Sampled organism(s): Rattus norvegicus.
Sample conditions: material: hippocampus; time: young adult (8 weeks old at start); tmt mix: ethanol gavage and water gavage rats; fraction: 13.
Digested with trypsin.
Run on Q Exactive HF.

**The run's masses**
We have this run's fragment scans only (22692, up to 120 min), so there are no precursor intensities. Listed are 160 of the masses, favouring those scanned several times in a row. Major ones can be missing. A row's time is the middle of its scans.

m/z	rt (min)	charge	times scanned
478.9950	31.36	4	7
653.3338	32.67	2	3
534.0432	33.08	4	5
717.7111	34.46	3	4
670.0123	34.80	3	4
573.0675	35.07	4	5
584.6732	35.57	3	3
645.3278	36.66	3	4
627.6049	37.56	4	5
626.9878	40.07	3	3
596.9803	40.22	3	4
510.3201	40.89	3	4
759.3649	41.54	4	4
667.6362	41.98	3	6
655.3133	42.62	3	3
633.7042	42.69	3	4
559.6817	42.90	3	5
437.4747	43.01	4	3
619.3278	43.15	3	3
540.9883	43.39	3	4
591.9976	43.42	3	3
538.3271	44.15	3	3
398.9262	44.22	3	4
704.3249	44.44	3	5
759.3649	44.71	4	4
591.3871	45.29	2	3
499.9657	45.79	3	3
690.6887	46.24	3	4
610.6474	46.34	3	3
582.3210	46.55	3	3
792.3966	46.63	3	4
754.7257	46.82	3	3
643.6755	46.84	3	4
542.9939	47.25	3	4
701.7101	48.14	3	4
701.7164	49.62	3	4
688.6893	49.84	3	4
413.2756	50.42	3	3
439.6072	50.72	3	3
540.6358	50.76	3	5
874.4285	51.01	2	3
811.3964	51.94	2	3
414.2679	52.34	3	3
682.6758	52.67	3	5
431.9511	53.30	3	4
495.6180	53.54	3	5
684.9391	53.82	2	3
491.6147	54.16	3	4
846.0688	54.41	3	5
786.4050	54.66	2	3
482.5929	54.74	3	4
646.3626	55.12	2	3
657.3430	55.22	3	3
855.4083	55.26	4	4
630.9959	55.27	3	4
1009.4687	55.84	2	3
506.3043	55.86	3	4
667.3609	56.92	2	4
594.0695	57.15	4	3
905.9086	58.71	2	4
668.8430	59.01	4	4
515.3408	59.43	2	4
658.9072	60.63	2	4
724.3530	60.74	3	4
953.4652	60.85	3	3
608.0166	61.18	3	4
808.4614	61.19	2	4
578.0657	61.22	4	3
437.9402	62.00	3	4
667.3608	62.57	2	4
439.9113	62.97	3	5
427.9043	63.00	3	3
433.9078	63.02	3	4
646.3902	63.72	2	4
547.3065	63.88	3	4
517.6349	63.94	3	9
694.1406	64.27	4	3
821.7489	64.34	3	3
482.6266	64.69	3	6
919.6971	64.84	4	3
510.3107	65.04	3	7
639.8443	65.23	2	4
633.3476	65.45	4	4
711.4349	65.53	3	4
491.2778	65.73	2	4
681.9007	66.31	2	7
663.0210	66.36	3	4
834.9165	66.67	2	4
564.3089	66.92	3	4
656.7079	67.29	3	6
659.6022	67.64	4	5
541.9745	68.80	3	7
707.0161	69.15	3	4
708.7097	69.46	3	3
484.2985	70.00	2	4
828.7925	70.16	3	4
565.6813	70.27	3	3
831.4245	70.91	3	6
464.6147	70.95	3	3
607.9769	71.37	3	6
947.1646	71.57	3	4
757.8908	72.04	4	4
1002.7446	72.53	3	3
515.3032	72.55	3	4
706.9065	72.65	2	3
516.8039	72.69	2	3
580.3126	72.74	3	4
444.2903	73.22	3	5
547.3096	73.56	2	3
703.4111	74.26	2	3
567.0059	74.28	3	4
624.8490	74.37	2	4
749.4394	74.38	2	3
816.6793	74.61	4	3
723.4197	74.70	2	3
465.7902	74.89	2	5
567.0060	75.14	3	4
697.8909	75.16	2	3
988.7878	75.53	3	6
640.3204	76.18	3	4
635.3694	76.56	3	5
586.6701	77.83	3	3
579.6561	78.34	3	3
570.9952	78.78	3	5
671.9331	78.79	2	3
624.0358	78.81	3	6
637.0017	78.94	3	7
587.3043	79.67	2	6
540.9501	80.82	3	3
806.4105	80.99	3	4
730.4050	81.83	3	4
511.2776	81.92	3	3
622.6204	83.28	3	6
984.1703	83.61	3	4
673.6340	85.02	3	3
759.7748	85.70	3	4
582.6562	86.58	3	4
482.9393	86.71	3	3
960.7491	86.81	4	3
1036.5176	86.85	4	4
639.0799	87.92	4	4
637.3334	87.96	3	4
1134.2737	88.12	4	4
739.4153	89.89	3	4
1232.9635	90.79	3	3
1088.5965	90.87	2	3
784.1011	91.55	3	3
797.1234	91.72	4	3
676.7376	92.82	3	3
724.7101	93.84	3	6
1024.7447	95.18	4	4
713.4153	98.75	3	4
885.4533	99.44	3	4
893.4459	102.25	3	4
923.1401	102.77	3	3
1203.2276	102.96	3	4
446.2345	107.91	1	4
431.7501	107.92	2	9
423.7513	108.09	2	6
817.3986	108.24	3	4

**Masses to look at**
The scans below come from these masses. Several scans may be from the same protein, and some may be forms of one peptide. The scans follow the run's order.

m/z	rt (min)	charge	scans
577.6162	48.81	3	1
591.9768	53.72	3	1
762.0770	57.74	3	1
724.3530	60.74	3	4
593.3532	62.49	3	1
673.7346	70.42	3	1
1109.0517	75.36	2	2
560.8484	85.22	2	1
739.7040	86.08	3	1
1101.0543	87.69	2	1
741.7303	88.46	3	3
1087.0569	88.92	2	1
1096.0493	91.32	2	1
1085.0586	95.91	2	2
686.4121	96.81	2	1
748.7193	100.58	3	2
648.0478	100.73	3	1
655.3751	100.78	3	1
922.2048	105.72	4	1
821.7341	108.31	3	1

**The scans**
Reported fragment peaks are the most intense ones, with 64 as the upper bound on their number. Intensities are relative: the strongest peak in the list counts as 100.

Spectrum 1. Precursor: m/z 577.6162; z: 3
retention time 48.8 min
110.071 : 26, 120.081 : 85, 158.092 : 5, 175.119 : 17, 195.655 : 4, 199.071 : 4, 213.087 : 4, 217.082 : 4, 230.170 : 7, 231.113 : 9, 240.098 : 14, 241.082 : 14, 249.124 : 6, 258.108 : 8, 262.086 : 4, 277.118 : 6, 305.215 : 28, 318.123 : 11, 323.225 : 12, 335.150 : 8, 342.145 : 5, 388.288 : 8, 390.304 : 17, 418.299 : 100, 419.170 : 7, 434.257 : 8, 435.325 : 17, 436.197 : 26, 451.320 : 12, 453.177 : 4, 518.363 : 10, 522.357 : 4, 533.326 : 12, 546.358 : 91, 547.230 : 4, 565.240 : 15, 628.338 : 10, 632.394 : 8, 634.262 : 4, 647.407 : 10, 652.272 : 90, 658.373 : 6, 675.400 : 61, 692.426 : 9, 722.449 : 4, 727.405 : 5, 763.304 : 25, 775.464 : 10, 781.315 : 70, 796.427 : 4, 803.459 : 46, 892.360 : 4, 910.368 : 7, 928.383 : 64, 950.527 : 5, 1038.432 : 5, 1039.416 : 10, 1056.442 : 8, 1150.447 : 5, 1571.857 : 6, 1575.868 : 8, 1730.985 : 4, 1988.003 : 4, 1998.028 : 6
Marked peaks: 120.081 imm F, 158.092 y(1)-NH3+, 175.119 y(1)+, 199.071 int ES-H2O, 217.082 int ES, 240.098 int QE-H2O, 249.124 int FE-CO, 258.108 int QE, 262.086 int TC(cam), 277.118 int FE, 305.215 cleaved tag, 318.123 y(2)-NH3+, 335.150 y(2)+, 390.304 a(1)+, 418.299 b(1)+, 419.170 y(3)-NH3+, 436.197 y(3)+, 518.363 a(2)+, 546.358 b(2)+, 547.230 y(4)-H2O+, 565.240 y(4)+, 634.262 y(5)-H2O+, 647.407 a(3)+, 652.272 y(5)+, 658.373 b(3)-NH3+, 675.400 b(3)+, 763.304 y(6)-H2O+, 775.464 a(4)+, 781.315 y(6)+, 803.459 b(4)+, 910.368 y(7)-H2O+, 928.383 y(7)+, 950.527 b(5)+, 1038.432 y(8)-H2O+, 1039.416 y(8)-NH3+, 1056.442 y(8)+
Potential peptides:
* (tmtpro)-LQEQFESETC(cam)R, secure, 99%

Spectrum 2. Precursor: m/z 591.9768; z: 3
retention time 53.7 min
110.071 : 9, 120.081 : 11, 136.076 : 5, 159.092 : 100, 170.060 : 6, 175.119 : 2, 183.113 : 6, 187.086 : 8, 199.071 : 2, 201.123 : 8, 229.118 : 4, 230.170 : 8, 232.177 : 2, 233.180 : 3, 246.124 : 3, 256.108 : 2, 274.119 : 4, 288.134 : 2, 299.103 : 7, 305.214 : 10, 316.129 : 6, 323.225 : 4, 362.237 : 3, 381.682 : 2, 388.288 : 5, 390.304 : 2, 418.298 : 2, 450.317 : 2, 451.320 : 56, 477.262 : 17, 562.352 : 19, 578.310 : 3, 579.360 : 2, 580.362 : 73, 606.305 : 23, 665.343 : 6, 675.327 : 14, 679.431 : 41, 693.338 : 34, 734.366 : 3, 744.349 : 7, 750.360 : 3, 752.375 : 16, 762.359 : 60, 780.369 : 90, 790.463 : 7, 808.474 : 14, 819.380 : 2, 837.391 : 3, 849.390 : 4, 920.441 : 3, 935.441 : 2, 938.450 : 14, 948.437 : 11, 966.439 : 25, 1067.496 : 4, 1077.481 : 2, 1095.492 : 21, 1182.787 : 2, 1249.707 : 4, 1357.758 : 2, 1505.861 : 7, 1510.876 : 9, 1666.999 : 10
Marked peaks: 159.092 imm W, 201.123 int EV-CO, 229.118 int EV, 246.124 int SW-CO, 256.108 int SW-H2O, 274.119 int SW, 288.134 int WE-CO, 305.214 cleaved tag, 316.129 int WE, 362.237 b(1)+, 451.320 y(1)+, 477.262 b(2)+, 562.352 y(2)-H2O+, 578.310 a(3)+, 580.362 y(2)+, 606.305 b(3)+, 665.343 a(4)+, 675.327 b(4)-H2O+, 679.431 y(3)+, 693.338 b(4)+, 752.375 a(5)+, 762.359 b(5)-H2O+, 780.369 b(5)+, 790.463 y(4)-H2O+, 808.474 y(4)+, 948.437 b(6)-H2O+, 1067.496 a(7)+, 1077.481 b(7)-H2O+, 1095.492 b(7)+
Potential peptides:
* (tmtpro)-GDESSWEVEK(tmtpro), secure, 99%

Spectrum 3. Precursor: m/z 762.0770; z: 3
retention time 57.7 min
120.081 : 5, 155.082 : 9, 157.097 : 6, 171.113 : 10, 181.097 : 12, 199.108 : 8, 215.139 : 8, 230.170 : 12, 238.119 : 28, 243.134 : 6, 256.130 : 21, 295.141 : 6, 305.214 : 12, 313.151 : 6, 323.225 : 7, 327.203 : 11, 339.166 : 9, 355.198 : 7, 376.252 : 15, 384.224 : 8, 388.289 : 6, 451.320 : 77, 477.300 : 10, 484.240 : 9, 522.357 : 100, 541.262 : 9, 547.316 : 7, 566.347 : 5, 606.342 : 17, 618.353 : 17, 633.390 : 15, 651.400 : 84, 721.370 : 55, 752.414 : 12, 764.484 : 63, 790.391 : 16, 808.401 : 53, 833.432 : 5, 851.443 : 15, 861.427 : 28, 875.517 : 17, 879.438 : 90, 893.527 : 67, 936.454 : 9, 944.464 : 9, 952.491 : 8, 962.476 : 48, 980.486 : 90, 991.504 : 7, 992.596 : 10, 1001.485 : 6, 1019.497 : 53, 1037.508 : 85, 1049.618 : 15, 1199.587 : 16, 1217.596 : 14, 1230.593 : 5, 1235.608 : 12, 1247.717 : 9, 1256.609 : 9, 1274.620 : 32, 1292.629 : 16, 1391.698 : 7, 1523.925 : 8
Marked peaks: 155.082 int GP, 157.097 int GV, 171.113 int PT-CO, 181.097 int PT-H2O, 199.108 int PT, 215.139 int EL-CO, 238.119 int TGP-H2O, 243.134 int EL, 256.130 int TGP, 305.214 cleaved tag, 313.151 int GPTG, 355.198 int PTGV, 376.252 b(1)+, 451.320 y(1)+, 477.300 b(2)+, 484.240 int PTGVE, 522.357 y(2)+, 606.342 b(3)+, 633.390 y(3)-H2O+, 651.400 y(3)+, 721.370 b(4)+, 764.484 y(4)+, 790.391 b(5)-H2O+, 808.401 b(5)+, 851.443 a(6)+, 861.427 b(6)-H2O+, 875.517 y(5)-H2O+, 879.438 b(6)+, 893.527 y(5)+, 952.491 a(7)+, 962.476 b(7)-H2O+, 980.486 b(7)+, 992.596 y(6)+, 1019.497 b(8)-H2O+, 1037.508 b(8)+, 1049.618 y(7)+, 1217.596 b(10)-H2O+, 1235.608 b(10)+, 1247.717 y(9)+, 1274.620 b(11)-H2O+, 1292.629 b(11)+, 1391.698 b(12)+
Potential peptides:
* (tmtpro)-ATEN(deam)SATGPTGVELEAK(tmtpro), secure, 99%

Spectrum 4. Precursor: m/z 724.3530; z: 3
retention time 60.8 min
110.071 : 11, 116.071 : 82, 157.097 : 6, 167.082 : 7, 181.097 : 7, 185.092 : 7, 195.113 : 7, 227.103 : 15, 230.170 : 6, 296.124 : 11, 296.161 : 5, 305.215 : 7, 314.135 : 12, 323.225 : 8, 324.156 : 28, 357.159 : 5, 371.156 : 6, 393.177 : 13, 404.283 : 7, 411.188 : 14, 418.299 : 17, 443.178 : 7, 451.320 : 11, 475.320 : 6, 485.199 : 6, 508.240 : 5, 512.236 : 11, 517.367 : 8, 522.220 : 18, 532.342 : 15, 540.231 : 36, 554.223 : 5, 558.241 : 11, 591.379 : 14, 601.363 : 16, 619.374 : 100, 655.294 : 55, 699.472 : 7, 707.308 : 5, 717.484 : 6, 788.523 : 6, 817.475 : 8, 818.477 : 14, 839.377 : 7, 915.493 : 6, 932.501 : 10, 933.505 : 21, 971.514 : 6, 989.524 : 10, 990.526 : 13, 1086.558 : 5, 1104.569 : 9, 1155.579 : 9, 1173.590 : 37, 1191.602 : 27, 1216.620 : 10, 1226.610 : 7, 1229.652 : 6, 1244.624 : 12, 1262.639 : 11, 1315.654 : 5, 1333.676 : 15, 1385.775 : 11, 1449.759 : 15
Marked peaks: 116.071 y(1)+, 157.097 int SP-CO, 167.082 int SP-H2O, 185.092 int SP, 195.113 int PP, 227.103 y(2)-H2O+, 305.215 cleaved tag, 314.135 y(3)-H2O+, 324.156 int PPE, 371.156 int PTN(deam)G, 411.188 int SPPE, 418.299 b(1)+, 443.178 y(4)-H2O+, 475.320 b(2)+, 485.199 int PTN(deam)GN, 508.240 int PSPPE, 532.342 b(3)+, 540.231 y(5)-H2O+, 558.241 y(5)+, 591.379 a(4)+, 601.363 b(4)-H2O+, 619.374 b(4)+, 655.294 y(6)+, 817.475 b(6)+, 839.377 y(8)+, 932.501 b(7)+, 971.514 b(8)-H2O+, 989.524 b(8)+, 990.526 b(8)+ M+1, 1315.654 b(12)-NH3+
Potential peptides:
* (tmtpro)-LGGSPTN(deam)GNSAAPSPPESEP, secure, 99%

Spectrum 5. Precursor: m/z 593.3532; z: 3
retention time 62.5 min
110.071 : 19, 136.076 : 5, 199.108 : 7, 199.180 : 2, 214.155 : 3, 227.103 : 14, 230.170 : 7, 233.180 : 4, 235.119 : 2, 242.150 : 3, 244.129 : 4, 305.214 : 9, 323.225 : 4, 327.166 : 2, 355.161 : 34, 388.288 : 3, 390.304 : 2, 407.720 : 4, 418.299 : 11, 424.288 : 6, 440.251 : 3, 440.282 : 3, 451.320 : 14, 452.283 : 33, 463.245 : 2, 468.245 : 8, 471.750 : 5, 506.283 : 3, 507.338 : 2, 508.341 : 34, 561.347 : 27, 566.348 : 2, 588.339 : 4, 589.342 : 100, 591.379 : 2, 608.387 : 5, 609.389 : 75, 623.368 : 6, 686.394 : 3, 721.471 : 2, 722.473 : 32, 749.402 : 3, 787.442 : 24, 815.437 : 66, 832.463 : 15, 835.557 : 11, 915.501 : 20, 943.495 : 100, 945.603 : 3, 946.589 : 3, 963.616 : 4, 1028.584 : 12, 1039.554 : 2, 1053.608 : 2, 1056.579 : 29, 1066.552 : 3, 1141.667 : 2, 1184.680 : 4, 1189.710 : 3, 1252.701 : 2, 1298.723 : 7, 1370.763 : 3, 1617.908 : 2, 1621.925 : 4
Marked peaks: 110.071 imm H, 199.108 int PE-CO, 214.155 int QL-CO, 227.103 int PE, 235.119 int HP, 242.150 int QL, 305.214 cleaved tag, 355.161 int PEQ, 424.288 a(1)+, 451.320 y(1)+, 452.283 b(1)+, 463.245 b(5)-H2O++, 468.245 int PEQL, 508.341 y(2)+, 561.347 a(2)+, 589.342 b(2)+, 591.379 y(3)-H2O+, 609.389 y(3)+, 686.394 b(3)+, 722.473 y(4)+, 787.442 a(4)+, 815.437 b(4)+, 835.557 y(5)+, 915.501 a(5)+, 943.495 b(5)+, 945.603 y(6)-H2O+, 946.589 y(6)-NH3+, 963.616 y(6)+, 1028.584 a(6)+, 1039.554 b(6)-NH3+, 1056.579 b(6)+, 1189.710 y(8)+, 1252.701 b(8)-H2O+
Potential peptides:
* (tmtpro)-FHPEQLITGK(tmtpro), secure, 99%

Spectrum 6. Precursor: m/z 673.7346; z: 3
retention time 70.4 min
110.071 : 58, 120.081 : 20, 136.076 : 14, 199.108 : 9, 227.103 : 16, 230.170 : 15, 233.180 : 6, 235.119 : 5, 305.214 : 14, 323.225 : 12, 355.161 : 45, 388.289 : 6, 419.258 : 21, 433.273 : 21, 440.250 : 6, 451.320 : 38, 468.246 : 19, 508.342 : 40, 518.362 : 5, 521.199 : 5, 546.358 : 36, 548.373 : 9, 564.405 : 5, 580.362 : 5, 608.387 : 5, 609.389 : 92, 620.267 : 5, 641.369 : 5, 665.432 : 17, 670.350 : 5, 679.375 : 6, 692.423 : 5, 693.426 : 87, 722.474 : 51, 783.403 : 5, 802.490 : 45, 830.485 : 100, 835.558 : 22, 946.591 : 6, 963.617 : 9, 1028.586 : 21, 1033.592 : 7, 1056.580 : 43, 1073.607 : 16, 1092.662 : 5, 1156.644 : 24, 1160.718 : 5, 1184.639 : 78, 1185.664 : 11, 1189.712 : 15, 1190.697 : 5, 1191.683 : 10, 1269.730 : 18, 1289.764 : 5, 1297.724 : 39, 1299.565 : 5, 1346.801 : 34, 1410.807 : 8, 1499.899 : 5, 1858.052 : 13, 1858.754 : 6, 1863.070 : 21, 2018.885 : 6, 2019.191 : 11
Against scan 5, this peptide measures about 241.14 Da heavier. Recurring here: that scan's y(1)+, y(2)+, y(3)+, y(4)+, y(5)+, y(6)+ and y(8)+. Moved by the same mass: scan 5's b(1)+ to 693.426 (b(3)+ here), b(2)+ to 830.485 (b(4)+ here), b(4)+ to 1056.580 (b(6)+ here), b(5)+ to 1184.639 (b(7)+ here), b(6)+ to 1297.724 (b(8)+ here).
Marked peaks: 110.071 imm H, 120.081 imm F, 199.108 int PE-CO, 227.103 int PE, 235.119 int HP, 305.214 cleaved tag, 355.161 int PEQ, 433.273 b(1)+, 451.320 y(1)+, 468.246 int PEQL, 508.342 y(2)+, 518.362 a(2)+, 546.358 b(2)+, 609.389 y(3)+, 665.432 a(3)+, 693.426 b(3)+, 722.474 y(4)+, 802.490 a(4)+, 830.485 b(4)+, 835.558 y(5)+, 946.591 y(6)-NH3+, 963.617 y(6)+, 1028.586 a(6)+, 1056.580 b(6)+, 1092.662 y(7)+, 1156.644 a(7)+, 1184.639 b(7)+, 1189.712 y(8)+, 1269.730 a(8)+, 1297.724 b(8)+, 1410.807 b(9)+, 2019.191 prec+
Potential peptides:
* (tmtpro)-QLFHPEQLITGK(tmtpro), secure, 99%

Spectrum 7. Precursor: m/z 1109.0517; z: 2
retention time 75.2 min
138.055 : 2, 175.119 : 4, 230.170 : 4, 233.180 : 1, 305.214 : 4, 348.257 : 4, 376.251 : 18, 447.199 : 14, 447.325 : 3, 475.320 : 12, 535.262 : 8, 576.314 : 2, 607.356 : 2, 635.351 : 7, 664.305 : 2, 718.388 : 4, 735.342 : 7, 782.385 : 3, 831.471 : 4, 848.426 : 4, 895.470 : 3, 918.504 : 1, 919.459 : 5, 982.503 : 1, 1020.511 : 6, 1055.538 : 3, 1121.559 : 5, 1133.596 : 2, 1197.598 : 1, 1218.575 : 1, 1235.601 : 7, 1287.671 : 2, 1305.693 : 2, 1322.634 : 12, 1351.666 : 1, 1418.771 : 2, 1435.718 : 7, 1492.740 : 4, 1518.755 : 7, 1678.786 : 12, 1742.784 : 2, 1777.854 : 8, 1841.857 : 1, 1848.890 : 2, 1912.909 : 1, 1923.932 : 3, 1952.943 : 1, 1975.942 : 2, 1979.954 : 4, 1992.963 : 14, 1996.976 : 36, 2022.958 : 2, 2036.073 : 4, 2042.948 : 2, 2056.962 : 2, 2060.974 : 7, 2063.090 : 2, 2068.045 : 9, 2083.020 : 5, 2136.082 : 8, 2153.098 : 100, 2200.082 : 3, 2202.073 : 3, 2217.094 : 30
Marked peaks: 175.119 y(1)+, 305.214 cleaved tag, 348.257 a(1)+, 376.251 b(1)+, 447.199 y(3)-NH3+, 447.325 a(2)+, 475.320 b(2)+, 535.262 y(4)+, 607.356 a(3)+, 635.351 b(3)+, 664.305 y(5)+, 718.388 b(4)-CH4SO+, 735.342 y(6)+, 782.385 b(4)+, 831.471 b(5)-CH4SO+, 848.426 y(7)+, 895.470 b(5)+, 918.504 b(6)-CH4SO+, 919.459 y(8)+, 982.503 b(6)+, 1020.511 y(9)+, 1121.559 y(10)+, 1133.596 b(8)-CH4SO+, 1197.598 b(8)+, 1218.575 y(11)-NH3+, 1235.601 y(11)+, 1322.634 y(12)+, 1351.666 b(10)-H2O+, 1418.771 b(11)-CH4SO+, 1435.718 y(13)+, 1518.755 y(14)-CH4SO+, 1678.786 y(15)-CH4SO+, 1742.784 y(15)+, 1777.854 y(16)-CH4SO+, 1841.857 y(16)+, 2217.094 prec+
Potential peptides:
* (tmtpro)-AVC(cam)M(ox)LSNTTAIAEAW(diox)AR, probable, 85%

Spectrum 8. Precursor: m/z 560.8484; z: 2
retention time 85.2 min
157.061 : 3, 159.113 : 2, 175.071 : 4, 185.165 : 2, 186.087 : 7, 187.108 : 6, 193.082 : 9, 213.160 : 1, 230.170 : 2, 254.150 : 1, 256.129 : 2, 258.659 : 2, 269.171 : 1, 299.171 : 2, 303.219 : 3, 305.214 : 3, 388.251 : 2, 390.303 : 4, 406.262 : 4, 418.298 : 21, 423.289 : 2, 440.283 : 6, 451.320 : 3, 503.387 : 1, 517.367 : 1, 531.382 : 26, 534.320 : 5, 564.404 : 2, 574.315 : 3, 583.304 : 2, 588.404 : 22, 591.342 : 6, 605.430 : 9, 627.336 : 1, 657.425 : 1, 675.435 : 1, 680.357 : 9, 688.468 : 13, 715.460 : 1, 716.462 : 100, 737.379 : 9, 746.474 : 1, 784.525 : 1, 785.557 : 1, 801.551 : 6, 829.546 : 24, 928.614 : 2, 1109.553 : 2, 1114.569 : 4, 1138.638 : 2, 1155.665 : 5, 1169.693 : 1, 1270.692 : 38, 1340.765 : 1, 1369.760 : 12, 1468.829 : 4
Marked peaks: 159.113 int VS-CO, 175.071 y(2)-H2O+, 185.165 int IV-CO, 186.087 int GQ, 187.108 int VS, 193.082 y(2)+, 213.160 int IV, 299.171 int IGQ, 305.214 cleaved tag, 390.303 a(1)+, 418.298 b(1)+, 503.387 a(2)+, 531.382 b(2)+, 588.404 b(3)+, 688.468 a(4)+, 716.462 b(4)+, 801.551 a(5)+, 829.546 b(5)+, 928.614 b(6)+
Potential peptides:
* (tmtpro)-LIGQIVSS, secure, 98%

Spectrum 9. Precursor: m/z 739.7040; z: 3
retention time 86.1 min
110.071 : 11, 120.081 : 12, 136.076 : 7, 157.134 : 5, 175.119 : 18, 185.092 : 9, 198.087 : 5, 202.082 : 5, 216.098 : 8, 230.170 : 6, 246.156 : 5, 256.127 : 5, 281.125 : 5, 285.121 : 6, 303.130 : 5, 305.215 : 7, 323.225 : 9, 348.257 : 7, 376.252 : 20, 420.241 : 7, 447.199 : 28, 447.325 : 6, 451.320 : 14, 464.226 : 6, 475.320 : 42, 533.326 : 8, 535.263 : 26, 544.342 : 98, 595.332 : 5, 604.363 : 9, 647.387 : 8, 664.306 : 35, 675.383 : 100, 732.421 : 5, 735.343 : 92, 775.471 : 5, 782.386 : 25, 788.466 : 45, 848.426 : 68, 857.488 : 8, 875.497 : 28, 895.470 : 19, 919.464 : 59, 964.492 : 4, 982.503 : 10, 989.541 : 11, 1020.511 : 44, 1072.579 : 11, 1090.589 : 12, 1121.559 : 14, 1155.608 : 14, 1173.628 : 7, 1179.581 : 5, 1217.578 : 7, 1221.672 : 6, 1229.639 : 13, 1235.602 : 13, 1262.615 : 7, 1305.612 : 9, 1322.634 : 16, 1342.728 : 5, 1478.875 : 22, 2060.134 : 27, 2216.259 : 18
Same neutral mass as scan 7, at another charge, but 11 min later. Recurring here: that scan's y(5)+, y(6)+, y(7)+, y(8)+, y(9)+, y(10)+, y(11)+ and y(12)+.
Marked peaks: 175.119 y(1)+, 198.087 int NT-H2O, 202.082 int SN, 216.098 int NT, 246.156 y(2)+, 285.121 int SNT-H2O, 303.130 int SNT, 305.215 cleaved tag, 348.257 a(1)+, 376.252 b(1)+, 447.199 y(3)-NH3+, 447.325 a(2)+, 464.226 y(3)+, 475.320 b(2)+, 535.263 y(4)+, 664.306 y(5)+, 735.343 y(6)+, 782.386 b(4)+, 848.426 y(7)+, 895.470 b(5)+, 919.464 y(8)+, 964.492 b(6)-H2O+, 982.503 b(6)+, 1020.511 y(9)+, 1121.559 y(10)+, 1179.581 b(8)-H2O+, 1235.602 y(11)+, 1305.612 y(12)-NH3+, 1322.634 y(12)+
Potential peptides:
* (tmtpro)-AVC(cam)M(ox)LSNTTAIAEAW(diox)AR, probable, 90%

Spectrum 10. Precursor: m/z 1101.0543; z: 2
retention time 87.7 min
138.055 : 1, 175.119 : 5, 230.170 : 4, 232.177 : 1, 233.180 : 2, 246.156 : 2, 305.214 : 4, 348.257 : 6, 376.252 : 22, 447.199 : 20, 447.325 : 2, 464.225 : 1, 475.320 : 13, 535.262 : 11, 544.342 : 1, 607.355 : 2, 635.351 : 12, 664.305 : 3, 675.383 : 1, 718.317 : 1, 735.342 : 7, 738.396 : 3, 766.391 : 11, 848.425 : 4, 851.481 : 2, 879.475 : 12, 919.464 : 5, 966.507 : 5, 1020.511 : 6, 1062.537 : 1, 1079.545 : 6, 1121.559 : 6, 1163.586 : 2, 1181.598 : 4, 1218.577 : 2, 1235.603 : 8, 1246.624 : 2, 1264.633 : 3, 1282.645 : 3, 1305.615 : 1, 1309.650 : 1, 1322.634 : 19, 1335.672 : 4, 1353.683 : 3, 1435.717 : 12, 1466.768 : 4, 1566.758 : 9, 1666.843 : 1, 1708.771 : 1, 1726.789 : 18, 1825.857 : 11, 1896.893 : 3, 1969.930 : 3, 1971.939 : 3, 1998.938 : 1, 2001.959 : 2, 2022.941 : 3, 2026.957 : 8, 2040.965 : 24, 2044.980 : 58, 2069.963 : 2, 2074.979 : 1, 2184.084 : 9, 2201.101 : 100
Against scan 7, this peptide measures about 15.99 Da lighter. Shared peaks include that scan's y(6)+, y(7)+, y(8)+, y(9)+, y(10)+, y(11)+, y(12)+ and y(13)+. Shifted by that mass: scan 7's b(4)+ to 766.391, b(5)+ to 879.475, b(6)+ to 966.507, b(8)+ to 1181.598, y(15)+ to 1726.789.
Marked peaks: 175.119 y(1)+, 246.156 y(2)+, 305.214 cleaved tag, 348.257 a(1)+, 376.252 b(1)+, 447.199 y(3)-NH3+, 447.325 a(2)+, 464.225 y(3)+, 475.320 b(2)+, 535.262 y(4)+, 607.355 a(3)+, 635.351 b(3)+, 664.305 y(5)+, 718.317 y(6)-NH3+, 735.342 y(6)+, 738.396 a(4)+, 766.391 b(4)+, 848.425 y(7)+, 851.481 a(5)+, 879.475 b(5)+, 919.464 y(8)+, 966.507 b(6)+, 1020.511 y(9)+, 1062.537 b(7)-H2O+, 1121.559 y(10)+, 1163.586 b(8)-H2O+, 1181.598 b(8)+, 1218.577 y(11)-NH3+, 1235.603 y(11)+, 1264.633 b(9)-H2O+, 1282.645 b(9)+, 1305.615 y(12)-NH3+, 1322.634 y(12)+, 1335.672 b(10)-H2O+, 1353.683 b(10)+, 1435.717 y(13)+, 1466.768 b(11)+, 1566.758 y(14)+, 1666.843 b(13)+, 1708.771 y(15)-H2O+, 1726.789 y(15)+, 1825.857 y(16)+, 2201.101 prec+
Potential peptides:
* (tmtpro)-AVC(cam)MLSNTTAIAEAW(diox)AR, probable, 90%

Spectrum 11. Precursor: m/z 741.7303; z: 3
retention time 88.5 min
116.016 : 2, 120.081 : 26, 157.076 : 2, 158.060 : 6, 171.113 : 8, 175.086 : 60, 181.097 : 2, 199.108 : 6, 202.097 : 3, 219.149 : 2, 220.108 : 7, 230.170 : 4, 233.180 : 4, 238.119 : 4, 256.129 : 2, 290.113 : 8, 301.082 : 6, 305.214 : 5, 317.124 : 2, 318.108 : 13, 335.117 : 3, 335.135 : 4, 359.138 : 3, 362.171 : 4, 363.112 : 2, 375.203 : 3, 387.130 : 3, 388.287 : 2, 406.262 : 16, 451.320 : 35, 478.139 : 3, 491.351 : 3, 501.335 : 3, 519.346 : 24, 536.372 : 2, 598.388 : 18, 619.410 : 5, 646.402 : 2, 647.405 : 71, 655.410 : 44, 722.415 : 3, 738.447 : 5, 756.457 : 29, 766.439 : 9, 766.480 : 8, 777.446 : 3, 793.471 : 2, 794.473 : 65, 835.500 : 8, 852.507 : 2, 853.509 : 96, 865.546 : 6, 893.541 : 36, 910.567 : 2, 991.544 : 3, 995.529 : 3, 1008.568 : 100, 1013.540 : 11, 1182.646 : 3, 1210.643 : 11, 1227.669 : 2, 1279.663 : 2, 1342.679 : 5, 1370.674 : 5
Marked peaks: 120.081 imm F, 171.113 int PT-CO, 181.097 int PT-H2O, 199.108 int PT, 238.119 int PTG-H2O, 256.129 int PTG, 290.113 int DW(ox)-CO, 305.214 cleaved tag, 318.108 int DW(ox), 335.117 int W(ox)C(cam)-CO, 359.138 int C(cam)PT, 362.171 int FVD, 363.112 int W(ox)C(cam), 375.203 int QFV, 406.262 b(1)+, 451.320 y(1)+, 478.139 int DW(ox)C(cam), 491.351 a(2)+, 501.335 b(2)-H2O+, 519.346 b(2)+, 598.388 y(2)+, 619.410 a(3)+, 647.405 b(3)+, 655.410 y(3)+, 738.447 y(4)-H2O+, 756.457 y(4)+, 766.480 a(4)+, 777.446 b(4)-NH3+, 794.473 b(4)+, 835.500 y(5)-H2O+, 853.509 y(5)+, 865.546 a(5)+, 893.541 b(5)+, 991.544 b(6)-NH3+, 995.529 y(6)-H2O+, 1008.568 b(6)+, 1013.540 y(6)+, 1182.646 a(7)+, 1210.643 b(7)+, 1342.679 a(8)+, 1370.674 b(8)+
Potential peptides:
* (tmtpro)-TIQFVDW(ox)C(cam)PTGFK(tmtpro), probable, 90%

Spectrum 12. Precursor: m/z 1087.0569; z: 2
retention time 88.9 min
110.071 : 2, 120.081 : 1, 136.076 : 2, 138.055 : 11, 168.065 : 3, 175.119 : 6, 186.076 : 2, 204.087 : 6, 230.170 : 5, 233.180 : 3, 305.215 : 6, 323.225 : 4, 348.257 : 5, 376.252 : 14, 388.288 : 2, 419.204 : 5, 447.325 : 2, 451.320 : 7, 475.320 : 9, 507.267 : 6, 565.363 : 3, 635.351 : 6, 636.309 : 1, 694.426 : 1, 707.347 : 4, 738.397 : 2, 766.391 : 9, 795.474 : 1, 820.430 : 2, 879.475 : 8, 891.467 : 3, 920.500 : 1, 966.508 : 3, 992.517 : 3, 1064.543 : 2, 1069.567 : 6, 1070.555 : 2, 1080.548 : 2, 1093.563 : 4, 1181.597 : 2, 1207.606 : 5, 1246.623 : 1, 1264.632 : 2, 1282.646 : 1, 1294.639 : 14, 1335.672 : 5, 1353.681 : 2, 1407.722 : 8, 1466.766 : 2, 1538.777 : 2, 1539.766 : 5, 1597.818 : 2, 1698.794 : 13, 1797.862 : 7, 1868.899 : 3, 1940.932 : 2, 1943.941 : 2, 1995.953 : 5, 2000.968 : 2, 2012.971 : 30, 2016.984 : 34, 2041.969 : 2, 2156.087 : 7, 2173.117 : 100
Relative to scan 10, the neutral mass is about 27.99 Da lighter. Shared peaks include scan 10's b(4)+, b(5)+, b(6)+, b(8)+, b(9)+, b(10)+, b(11)+ and y(1)+. Shifted by that mass: scan 10's y(4)+ to 507.267, y(5)+ to 636.309, y(6)+ to 707.347, y(7)+ to 820.430, y(8)+ to 891.467.
Marked peaks: 175.119 y(1)+, 305.215 cleaved tag, 348.257 a(1)+, 376.252 b(1)+, 419.204 y(3)-NH3+, 447.325 a(2)+, 475.320 b(2)+, 507.267 y(4)+, 635.351 b(3)+, 636.309 y(5)+, 707.347 y(6)+, 738.397 a(4)+, 766.391 b(4)+, 820.430 y(7)+, 879.475 b(5)+, 891.467 y(8)+, 966.508 b(6)+, 992.517 y(9)+, 1080.548 b(7)+, 1093.563 y(10)+, 1181.597 b(8)+, 1207.606 y(11)+, 1264.632 b(9)-H2O+, 1282.646 b(9)+, 1294.639 y(12)+, 1335.672 b(10)-H2O+, 1353.681 b(10)+, 1407.722 y(13)+, 1466.766 b(11)+, 1538.777 y(14)+, 1698.794 y(15)+, 1797.862 y(16)+, 2173.117 prec+
Potential peptides:
* (tmtpro)-AVC(cam)MLSNTTAIAEAW(kyn)AR, probable, 85%

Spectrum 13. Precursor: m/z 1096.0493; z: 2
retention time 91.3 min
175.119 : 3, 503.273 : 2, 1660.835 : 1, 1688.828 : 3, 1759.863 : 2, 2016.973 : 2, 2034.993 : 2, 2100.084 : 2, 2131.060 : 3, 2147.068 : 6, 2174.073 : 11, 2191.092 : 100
Marked peaks: 175.119 y(1)+, 503.273 y(4)+, 1660.835 a(13)+, 1688.828 b(13)+, 1759.863 b(14)+, 2016.973 b(16)+, 2191.092 prec+
Potential peptides:
* (tmtpro)-AVC(cam)MLSNTTAIAEAWAR with a sodium ion in place of a proton (+21.982 Da); the site is not settled, uncertain, 40%

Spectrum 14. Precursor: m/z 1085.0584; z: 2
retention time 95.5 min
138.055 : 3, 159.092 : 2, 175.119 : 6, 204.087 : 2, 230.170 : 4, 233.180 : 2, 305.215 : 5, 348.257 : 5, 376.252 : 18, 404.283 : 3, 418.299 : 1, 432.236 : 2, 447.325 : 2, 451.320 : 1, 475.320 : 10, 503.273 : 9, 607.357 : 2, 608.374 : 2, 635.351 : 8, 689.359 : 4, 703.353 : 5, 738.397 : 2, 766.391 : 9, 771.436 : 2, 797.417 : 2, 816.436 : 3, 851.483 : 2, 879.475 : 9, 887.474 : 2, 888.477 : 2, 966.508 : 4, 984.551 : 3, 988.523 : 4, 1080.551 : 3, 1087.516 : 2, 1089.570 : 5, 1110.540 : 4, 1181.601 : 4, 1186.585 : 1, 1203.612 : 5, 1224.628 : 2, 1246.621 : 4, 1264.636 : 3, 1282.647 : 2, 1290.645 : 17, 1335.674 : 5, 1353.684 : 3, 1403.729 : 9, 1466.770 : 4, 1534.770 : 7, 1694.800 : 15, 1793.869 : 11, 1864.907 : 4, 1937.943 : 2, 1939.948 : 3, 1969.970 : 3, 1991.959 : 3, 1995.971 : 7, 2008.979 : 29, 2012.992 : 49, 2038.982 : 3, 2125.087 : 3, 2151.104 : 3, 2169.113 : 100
Against scan 12, the neutral mass is about 4.00 Da lighter. The peaks in common include scan 12's b(5)+, b(6)+, b(7)+, b(8)+, b(9)+, b(10)+, b(11)+ and y(1)+. Shifted by that mass: that scan's y(4)+ to 503.273, y(6)+ to 703.353, y(7)+ to 816.436, y(8)+ to 887.474, y(9)+ to 988.523.
Marked peaks: 159.092 imm W, 175.119 y(1)+, 305.215 cleaved tag, 348.257 a(1)+, 376.252 b(1)+, 432.236 y(3)+, 447.325 a(2)+, 475.320 b(2)+, 503.273 y(4)+, 607.357 a(3)+, 635.351 b(3)+, 703.353 y(6)+, 738.397 a(4)+, 766.391 b(4)+, 816.436 y(7)+, 851.483 a(5)+, 879.475 b(5)+, 887.474 y(8)+, 966.508 b(6)+, 988.523 y(9)+, 1080.551 b(7)+, 1089.570 y(10)+, 1181.601 b(8)+, 1186.585 y(11)-NH3+, 1203.612 y(11)+, 1264.636 b(9)-H2O+, 1282.647 b(9)+, 1290.645 y(12)+, 1335.674 b(10)-H2O+, 1353.684 b(10)+, 1403.729 y(13)+, 1466.770 b(11)+, 1534.770 y(14)+, 1694.800 y(15)+, 1793.869 y(16)+, 2169.113 prec+
Potential peptides:
* (tmtpro)-AVC(cam)MLSNTTAIAEAWAR, secure, 99%

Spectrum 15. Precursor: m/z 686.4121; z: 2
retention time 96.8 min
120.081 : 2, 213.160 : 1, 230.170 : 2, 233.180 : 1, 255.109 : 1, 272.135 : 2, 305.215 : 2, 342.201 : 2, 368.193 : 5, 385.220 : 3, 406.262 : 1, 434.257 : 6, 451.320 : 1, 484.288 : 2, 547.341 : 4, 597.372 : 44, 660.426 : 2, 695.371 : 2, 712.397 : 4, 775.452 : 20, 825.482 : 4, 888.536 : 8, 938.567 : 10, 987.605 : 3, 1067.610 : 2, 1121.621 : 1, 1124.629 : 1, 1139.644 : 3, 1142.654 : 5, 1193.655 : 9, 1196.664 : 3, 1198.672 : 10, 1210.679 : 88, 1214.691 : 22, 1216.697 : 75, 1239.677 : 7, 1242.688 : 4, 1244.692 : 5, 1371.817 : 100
Marked peaks: 255.109 y(2)-NH3+, 272.135 y(2)+, 305.215 cleaved tag, 342.201 int IID, 368.193 y(3)-NH3+, 385.220 y(3)+, 406.262 a(1)+, 434.257 b(1)+, 484.288 y(4)+, 547.341 b(2)+, 597.372 y(5)+, 660.426 b(3)+, 695.371 y(6)-NH3+, 712.397 y(6)+, 775.452 b(4)+, 825.482 y(7)+, 888.536 b(5)+, 938.567 y(8)+, 987.605 b(6)+, 1371.817 prec+
Potential peptides:
* (tmtpro)-EIIDLVLD(-h2o)R, probable, 85%

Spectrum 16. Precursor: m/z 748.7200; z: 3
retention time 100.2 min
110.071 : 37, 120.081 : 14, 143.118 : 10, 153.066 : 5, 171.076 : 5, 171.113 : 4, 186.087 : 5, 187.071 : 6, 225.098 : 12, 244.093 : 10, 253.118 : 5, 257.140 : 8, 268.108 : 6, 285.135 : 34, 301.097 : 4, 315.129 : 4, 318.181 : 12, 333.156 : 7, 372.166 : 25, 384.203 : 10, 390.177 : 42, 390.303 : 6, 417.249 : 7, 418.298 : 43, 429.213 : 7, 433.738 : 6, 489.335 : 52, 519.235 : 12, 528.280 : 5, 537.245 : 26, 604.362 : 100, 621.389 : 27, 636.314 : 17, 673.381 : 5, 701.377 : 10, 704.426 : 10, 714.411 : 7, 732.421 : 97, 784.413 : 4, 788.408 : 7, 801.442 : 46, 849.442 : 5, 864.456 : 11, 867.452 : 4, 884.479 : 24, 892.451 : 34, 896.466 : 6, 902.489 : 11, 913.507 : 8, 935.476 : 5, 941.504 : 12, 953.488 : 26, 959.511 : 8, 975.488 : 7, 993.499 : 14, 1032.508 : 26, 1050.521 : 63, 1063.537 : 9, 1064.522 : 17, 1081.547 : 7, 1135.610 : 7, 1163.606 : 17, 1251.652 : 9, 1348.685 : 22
Marked peaks: 110.071 imm H, 120.081 imm F, 143.118 int GL-CO, 171.113 int GL, 186.087 int QG, 187.071 int AD, 225.098 int HS, 244.093 int DQ, 253.118 y(2)+, 257.140 int FH-CO, 285.135 int FH, 315.129 int ADQ, 318.181 int GFL, 333.156 int QGF, 372.166 y(3)-H2O+, 384.203 int VFH, 390.177 y(3)+, 390.303 a(1)+, 417.249 int GFLV, 418.298 b(1)+, 489.335 b(2)+, 519.235 y(4)-H2O+, 537.245 y(4)+, 604.362 b(3)+, 636.314 y(5)+, 704.426 a(4)+, 714.411 b(4)-H2O+, 732.421 b(4)+, 864.456 a(5)+, 892.451 b(5)+, 896.466 y(7)+, 935.476 y(8)-H2O+, 953.488 y(8)+, 975.488 b(6)-H2O+, 993.499 b(6)+, 1032.508 b(7)-H2O+, 1050.521 b(7)+, 1063.537 y(9)-H2O+, 1064.522 y(9)-NH3+, 1081.547 y(9)+, 1135.610 a(8)+, 1163.606 b(8)+, 1251.652 y(11)+, 1348.685 b(10)+
Potential peptides:
* (tmtpro)-LADQC(cam)TGLQGFLVFHSF, secure, 99%

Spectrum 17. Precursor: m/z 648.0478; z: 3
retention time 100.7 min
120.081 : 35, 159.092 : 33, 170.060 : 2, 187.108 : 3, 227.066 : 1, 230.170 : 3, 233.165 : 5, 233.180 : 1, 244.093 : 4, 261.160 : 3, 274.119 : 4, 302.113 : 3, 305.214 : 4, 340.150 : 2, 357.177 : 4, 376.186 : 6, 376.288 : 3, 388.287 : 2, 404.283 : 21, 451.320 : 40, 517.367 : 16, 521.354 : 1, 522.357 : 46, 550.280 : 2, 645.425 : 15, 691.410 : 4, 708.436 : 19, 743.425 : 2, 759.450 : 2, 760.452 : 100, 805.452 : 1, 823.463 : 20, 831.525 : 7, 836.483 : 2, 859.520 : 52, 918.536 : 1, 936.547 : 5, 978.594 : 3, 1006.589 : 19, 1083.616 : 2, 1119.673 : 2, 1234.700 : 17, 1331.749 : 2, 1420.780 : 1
Marked peaks: 120.081 imm F, 159.092 imm W, 233.165 int FL-CO, 244.093 int QD, 261.160 int FL, 274.119 int DW-CO, 302.113 int DW, 305.214 cleaved tag, 357.177 int LQD, 376.186 int FLD, 376.288 a(1)+, 404.283 b(1)+, 451.320 y(1)+, 517.367 b(2)+, 522.357 y(2)+, 645.425 b(3)+, 691.410 y(3)-NH3+, 708.436 y(3)+, 743.425 b(4)-NH3+, 760.452 b(4)+, 805.452 y(4)-H2O+, 823.463 y(4)+, 831.525 a(5)+, 859.520 b(5)+, 918.536 y(5)-H2O+, 936.547 y(5)+, 978.594 a(6)+, 1006.589 b(6)+, 1083.616 y(6)+, 1119.673 b(7)+, 1234.700 b(8)+, 1420.780 b(9)+
Potential peptides:
* (tmtpro)-VLQDVFLDWAK(tmtpro), secure, 99%

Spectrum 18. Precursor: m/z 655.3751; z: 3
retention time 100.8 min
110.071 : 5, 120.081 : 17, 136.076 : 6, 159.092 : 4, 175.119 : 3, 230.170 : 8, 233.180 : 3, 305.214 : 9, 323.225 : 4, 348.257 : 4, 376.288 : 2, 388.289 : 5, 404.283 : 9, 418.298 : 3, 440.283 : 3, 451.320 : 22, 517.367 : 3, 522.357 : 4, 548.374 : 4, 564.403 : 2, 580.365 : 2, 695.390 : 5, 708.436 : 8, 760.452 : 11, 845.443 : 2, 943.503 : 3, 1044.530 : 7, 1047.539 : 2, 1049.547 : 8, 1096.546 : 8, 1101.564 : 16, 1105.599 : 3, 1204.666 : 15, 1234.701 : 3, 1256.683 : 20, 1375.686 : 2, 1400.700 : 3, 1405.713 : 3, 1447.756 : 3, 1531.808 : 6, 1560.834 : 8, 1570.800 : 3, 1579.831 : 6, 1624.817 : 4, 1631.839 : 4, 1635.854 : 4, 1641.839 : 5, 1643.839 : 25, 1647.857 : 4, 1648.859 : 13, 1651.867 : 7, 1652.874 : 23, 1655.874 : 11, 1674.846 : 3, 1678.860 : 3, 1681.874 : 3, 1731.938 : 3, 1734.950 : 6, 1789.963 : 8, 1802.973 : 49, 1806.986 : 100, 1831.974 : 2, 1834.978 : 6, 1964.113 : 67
Compared with scan 17, this peptide measures about 21.98 Da heavier. Shared peaks include scan 17's b(1)+, b(2)+, b(4)+, y(1)+, y(2)+ and y(3)+. Moved by the same mass: scan 17's b(8)+ to 1256.683, y(4)+ to 845.443, y(6)+ to 1105.599.
Marked peaks: 120.081 imm F, 159.092 imm W, 305.214 cleaved tag, 376.288 a(1)+, 404.283 b(1)+, 451.320 y(1)+, 517.367 b(2)+, 522.357 y(2)+, 708.436 y(3)+, 760.452 b(4)+, 845.443 y(4)+, 1105.599 y(6)+, 1204.666 y(7)+, 1256.683 b(8)+, 1447.756 y(9)+, 1560.834 y(10)+, 1964.113 prec+
Potential peptides:
* (tmtpro)-VLQDVFLDWAK(tmtpro) + a sodium ion in place of a proton (+21.982 Da) (site open), probable, 90%

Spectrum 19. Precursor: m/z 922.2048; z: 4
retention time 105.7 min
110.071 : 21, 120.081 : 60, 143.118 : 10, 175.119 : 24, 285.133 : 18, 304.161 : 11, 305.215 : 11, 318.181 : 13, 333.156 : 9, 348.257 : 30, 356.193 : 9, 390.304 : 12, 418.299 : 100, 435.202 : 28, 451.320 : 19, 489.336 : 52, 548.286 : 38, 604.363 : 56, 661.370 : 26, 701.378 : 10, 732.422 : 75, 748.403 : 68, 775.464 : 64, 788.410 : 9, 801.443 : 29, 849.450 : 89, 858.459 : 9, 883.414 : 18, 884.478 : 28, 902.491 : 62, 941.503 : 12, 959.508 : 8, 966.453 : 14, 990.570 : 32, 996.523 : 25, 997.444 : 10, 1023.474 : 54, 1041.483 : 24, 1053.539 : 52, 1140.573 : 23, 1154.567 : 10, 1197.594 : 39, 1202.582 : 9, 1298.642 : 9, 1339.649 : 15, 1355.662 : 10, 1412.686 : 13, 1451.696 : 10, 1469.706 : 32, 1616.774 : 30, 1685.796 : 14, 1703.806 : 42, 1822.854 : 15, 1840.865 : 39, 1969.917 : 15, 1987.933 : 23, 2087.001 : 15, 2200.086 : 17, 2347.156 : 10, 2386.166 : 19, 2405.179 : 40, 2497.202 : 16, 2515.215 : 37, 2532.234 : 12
Relative to scan 16, this peptide measures about 1441.65 Da heavier. Recurring here: scan 16's b(1)+, b(2)+, b(3)+ and b(4)+.
Marked peaks: 110.071 imm H, 120.081 imm F, 175.119 y(1)+, 285.133 int FH, 304.161 y(2)+, 305.215 cleaved tag, 318.181 int GFL, 333.156 int QGF, 356.193 int GLQG, 390.304 a(1)+, 418.299 b(1)+, 435.202 y(3)+, 489.336 b(2)+, 548.286 y(4)+, 604.363 b(3)+, 661.370 y(5)+, 732.422 b(4)+, 748.403 y(6)+, 849.450 y(7)+, 883.414 b(5)+, 966.453 b(6)-H2O+, 996.523 y(8)+, 1023.474 b(7)-H2O+, 1041.483 b(7)+, 1053.539 y(9)+, 1140.573 y(10)+, 1154.567 b(8)+, 1197.594 y(11)+, 1202.582 y(23)++, 1298.642 y(12)+, 1339.649 b(10)+, 1355.662 y(13)+, 1412.686 y(14)+, 1451.696 y(15)-H2O+, 1469.706 y(15)+, 1616.774 y(16)+, 1685.796 y(17)-H2O+, 1703.806 y(17)+, 1822.854 y(18)-H2O+, 1840.865 y(18)+, 1969.917 y(19)-H2O+, 1987.933 y(19)+, 2087.001 y(20)+, 2200.086 y(21)+, 2347.156 y(22)+, 2386.166 y(23)-H2O+, 2515.215 y(24)-NH3+, 2532.234 y(24)+
Potential peptides:
* (tmtpro)-LADQC(triox)TGLQGFLVFHSFGGGTGSGFTSLLMER, probable, 90%

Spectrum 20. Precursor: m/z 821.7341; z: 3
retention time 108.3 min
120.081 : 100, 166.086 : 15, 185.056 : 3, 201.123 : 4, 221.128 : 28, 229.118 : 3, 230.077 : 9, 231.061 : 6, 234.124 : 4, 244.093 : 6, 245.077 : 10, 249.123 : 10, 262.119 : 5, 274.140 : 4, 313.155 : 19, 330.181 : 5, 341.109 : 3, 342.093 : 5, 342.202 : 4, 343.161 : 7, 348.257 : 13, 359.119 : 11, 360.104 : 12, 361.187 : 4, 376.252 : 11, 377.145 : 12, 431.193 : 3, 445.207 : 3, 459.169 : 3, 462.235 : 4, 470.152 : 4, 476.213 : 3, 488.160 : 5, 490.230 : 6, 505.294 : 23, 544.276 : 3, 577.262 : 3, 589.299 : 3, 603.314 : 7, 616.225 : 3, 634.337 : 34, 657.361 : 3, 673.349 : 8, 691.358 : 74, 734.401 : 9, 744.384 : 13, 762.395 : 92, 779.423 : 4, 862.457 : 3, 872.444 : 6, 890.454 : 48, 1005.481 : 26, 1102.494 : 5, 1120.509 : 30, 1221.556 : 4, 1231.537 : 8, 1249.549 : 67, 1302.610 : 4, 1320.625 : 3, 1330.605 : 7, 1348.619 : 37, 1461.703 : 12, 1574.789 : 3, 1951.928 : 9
Marked peaks: 120.081 imm F, 166.086 y(1)+, 201.123 int VT, 221.128 int TF-CO, 229.118 int EV, 230.077 int DN, 231.061 int DD, 234.124 int NF-CO, 244.093 int QD, 245.077 int DE, 249.123 int TF, 262.119 int NF, 313.155 y(2)+, 342.093 int DDE-H2O, 342.202 int EVL, 343.161 int LDN, 348.257 a(1)+, 359.119 int QDD, 360.104 int DDE, 361.187 int NFV, 376.252 b(1)+, 377.145 int DNF, 459.169 int DDEV, 462.235 int NFVT, 476.213 int DNFV, 488.160 int QDDE, 490.230 int LDNF, 505.294 b(2)+, 634.337 b(3)+, 673.349 b(4)-H2O+, 691.358 b(4)+, 734.401 a(5)+, 744.384 b(5)-H2O+, 762.395 b(5)+, 862.457 a(6)+, 872.444 b(6)-H2O+, 890.454 b(6)+, 1005.481 b(7)+, 1102.494 b(8)-H2O+, 1120.509 b(8)+, 1221.556 a(9)+, 1231.537 b(9)-H2O+, 1249.549 b(9)+, 1320.625 a(10)+, 1330.605 b(10)-H2O+, 1348.619 b(10)+, 1461.703 b(11)+, 1574.789 b(12)+
Potential peptides:
* (tmtpro)-AEEGAQDDEVLLDNFVTFF, secure, 99%

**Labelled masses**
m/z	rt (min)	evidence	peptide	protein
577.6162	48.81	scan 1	(tmtpro)-LQEQFESETC(cam)R	Palm3
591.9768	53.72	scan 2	(tmtpro)-GDESSWEVEK(tmtpro)	Palm3
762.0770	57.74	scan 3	(tmtpro)-ATEN(deam)SATGPTGVELEAK(tmtpro)	Palm3
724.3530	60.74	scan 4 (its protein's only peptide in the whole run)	(tmtpro)-LGGSPTN(deam)GNSAAPSPPESEP	a variant or close relative of Nudt4 (rests on one peptide)
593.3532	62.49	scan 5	(tmtpro)-FHPEQLITGK(tmtpro)	Tuba1a (or a close relative)
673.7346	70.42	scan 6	(tmtpro)-QLFHPEQLITGK(tmtpro)	Tuba1a (or a close relative)
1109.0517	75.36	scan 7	(tmtpro)-AVC(cam)M(ox)LSNTTAIAEAW(diox)AR	Tuba1a (or a close relative)
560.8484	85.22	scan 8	(tmtpro)-LIGQIVSS	Tuba1a (or a close relative)
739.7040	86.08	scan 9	(tmtpro)-AVC(cam)M(ox)LSNTTAIAEAW(diox)AR	Tuba1a (or a close relative)
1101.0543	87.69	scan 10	(tmtpro)-AVC(cam)MLSNTTAIAEAW(diox)AR	Tuba1a (or a close relative)
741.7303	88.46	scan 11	(tmtpro)-TIQFVDW(ox)C(cam)PTGFK(tmtpro)	Tuba1a (or a close relative)
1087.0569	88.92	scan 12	(tmtpro)-AVC(cam)MLSNTTAIAEAW(kyn)AR	Tuba1a (or a close relative)
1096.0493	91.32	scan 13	(tmtpro)-AVC(cam)MLSNTTAIAEAWAR with a sodium ion in place of a proton (+21.982 Da); the site is not settled (only a guess)	Tuba1a (or a close relative), if the peptide is right
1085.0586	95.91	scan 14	(tmtpro)-AVC(cam)MLSNTTAIAEAWAR	Tuba1a (or a close relative)
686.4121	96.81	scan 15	(tmtpro)-EIIDLVLD(-h2o)R	Tuba1a (or a close relative)
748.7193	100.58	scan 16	(tmtpro)-LADQC(cam)TGLQGFLVFHSF	Tuba1a (or a close relative)
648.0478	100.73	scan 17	(tmtpro)-VLQDVFLDWAK(tmtpro)	Cyp46a1
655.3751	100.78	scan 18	(tmtpro)-VLQDVFLDWAK(tmtpro) plus a sodium ion in place of a proton (+21.982 Da), site not determined	Cyp46a1
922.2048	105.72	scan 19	(tmtpro)-LADQC(triox)TGLQGFLVFHSFGGGTGSGFTSLLMER	Tuba1a (or a close relative)
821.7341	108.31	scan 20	(tmtpro)-AEEGAQDDEVLLDNFVTFF	Cyp46a1

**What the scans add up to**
- Scans 1, 2 and 3: 3 peptides of RCG51505, isoform CRA_a (Palm3, A6IYB5). These scans cover residues 237-253, 316-326 and 393-402 of its 733 residues.
- Scans 5, 6, 7, 8, 9, 10, 11, 12, 14, 15, 16 and 19: 8 peptides of Tubulin alpha-1A chain (Tuba1a, P68370). These scans cover residues 85-96, 113-121, 125-156, 230-237, 340-352 and 374-390 of its 451 residues. Each could also come from a close relative. Scan 13 may belong here too.
- Scans 17, 18 and 20: 2 peptides of Cytochrome P450, family 46, subfamily a, polypeptide 1 (Cyp46a1, A0ABK0LFA2). These scans cover residues 59-69 and 282-300 of its 507 residues.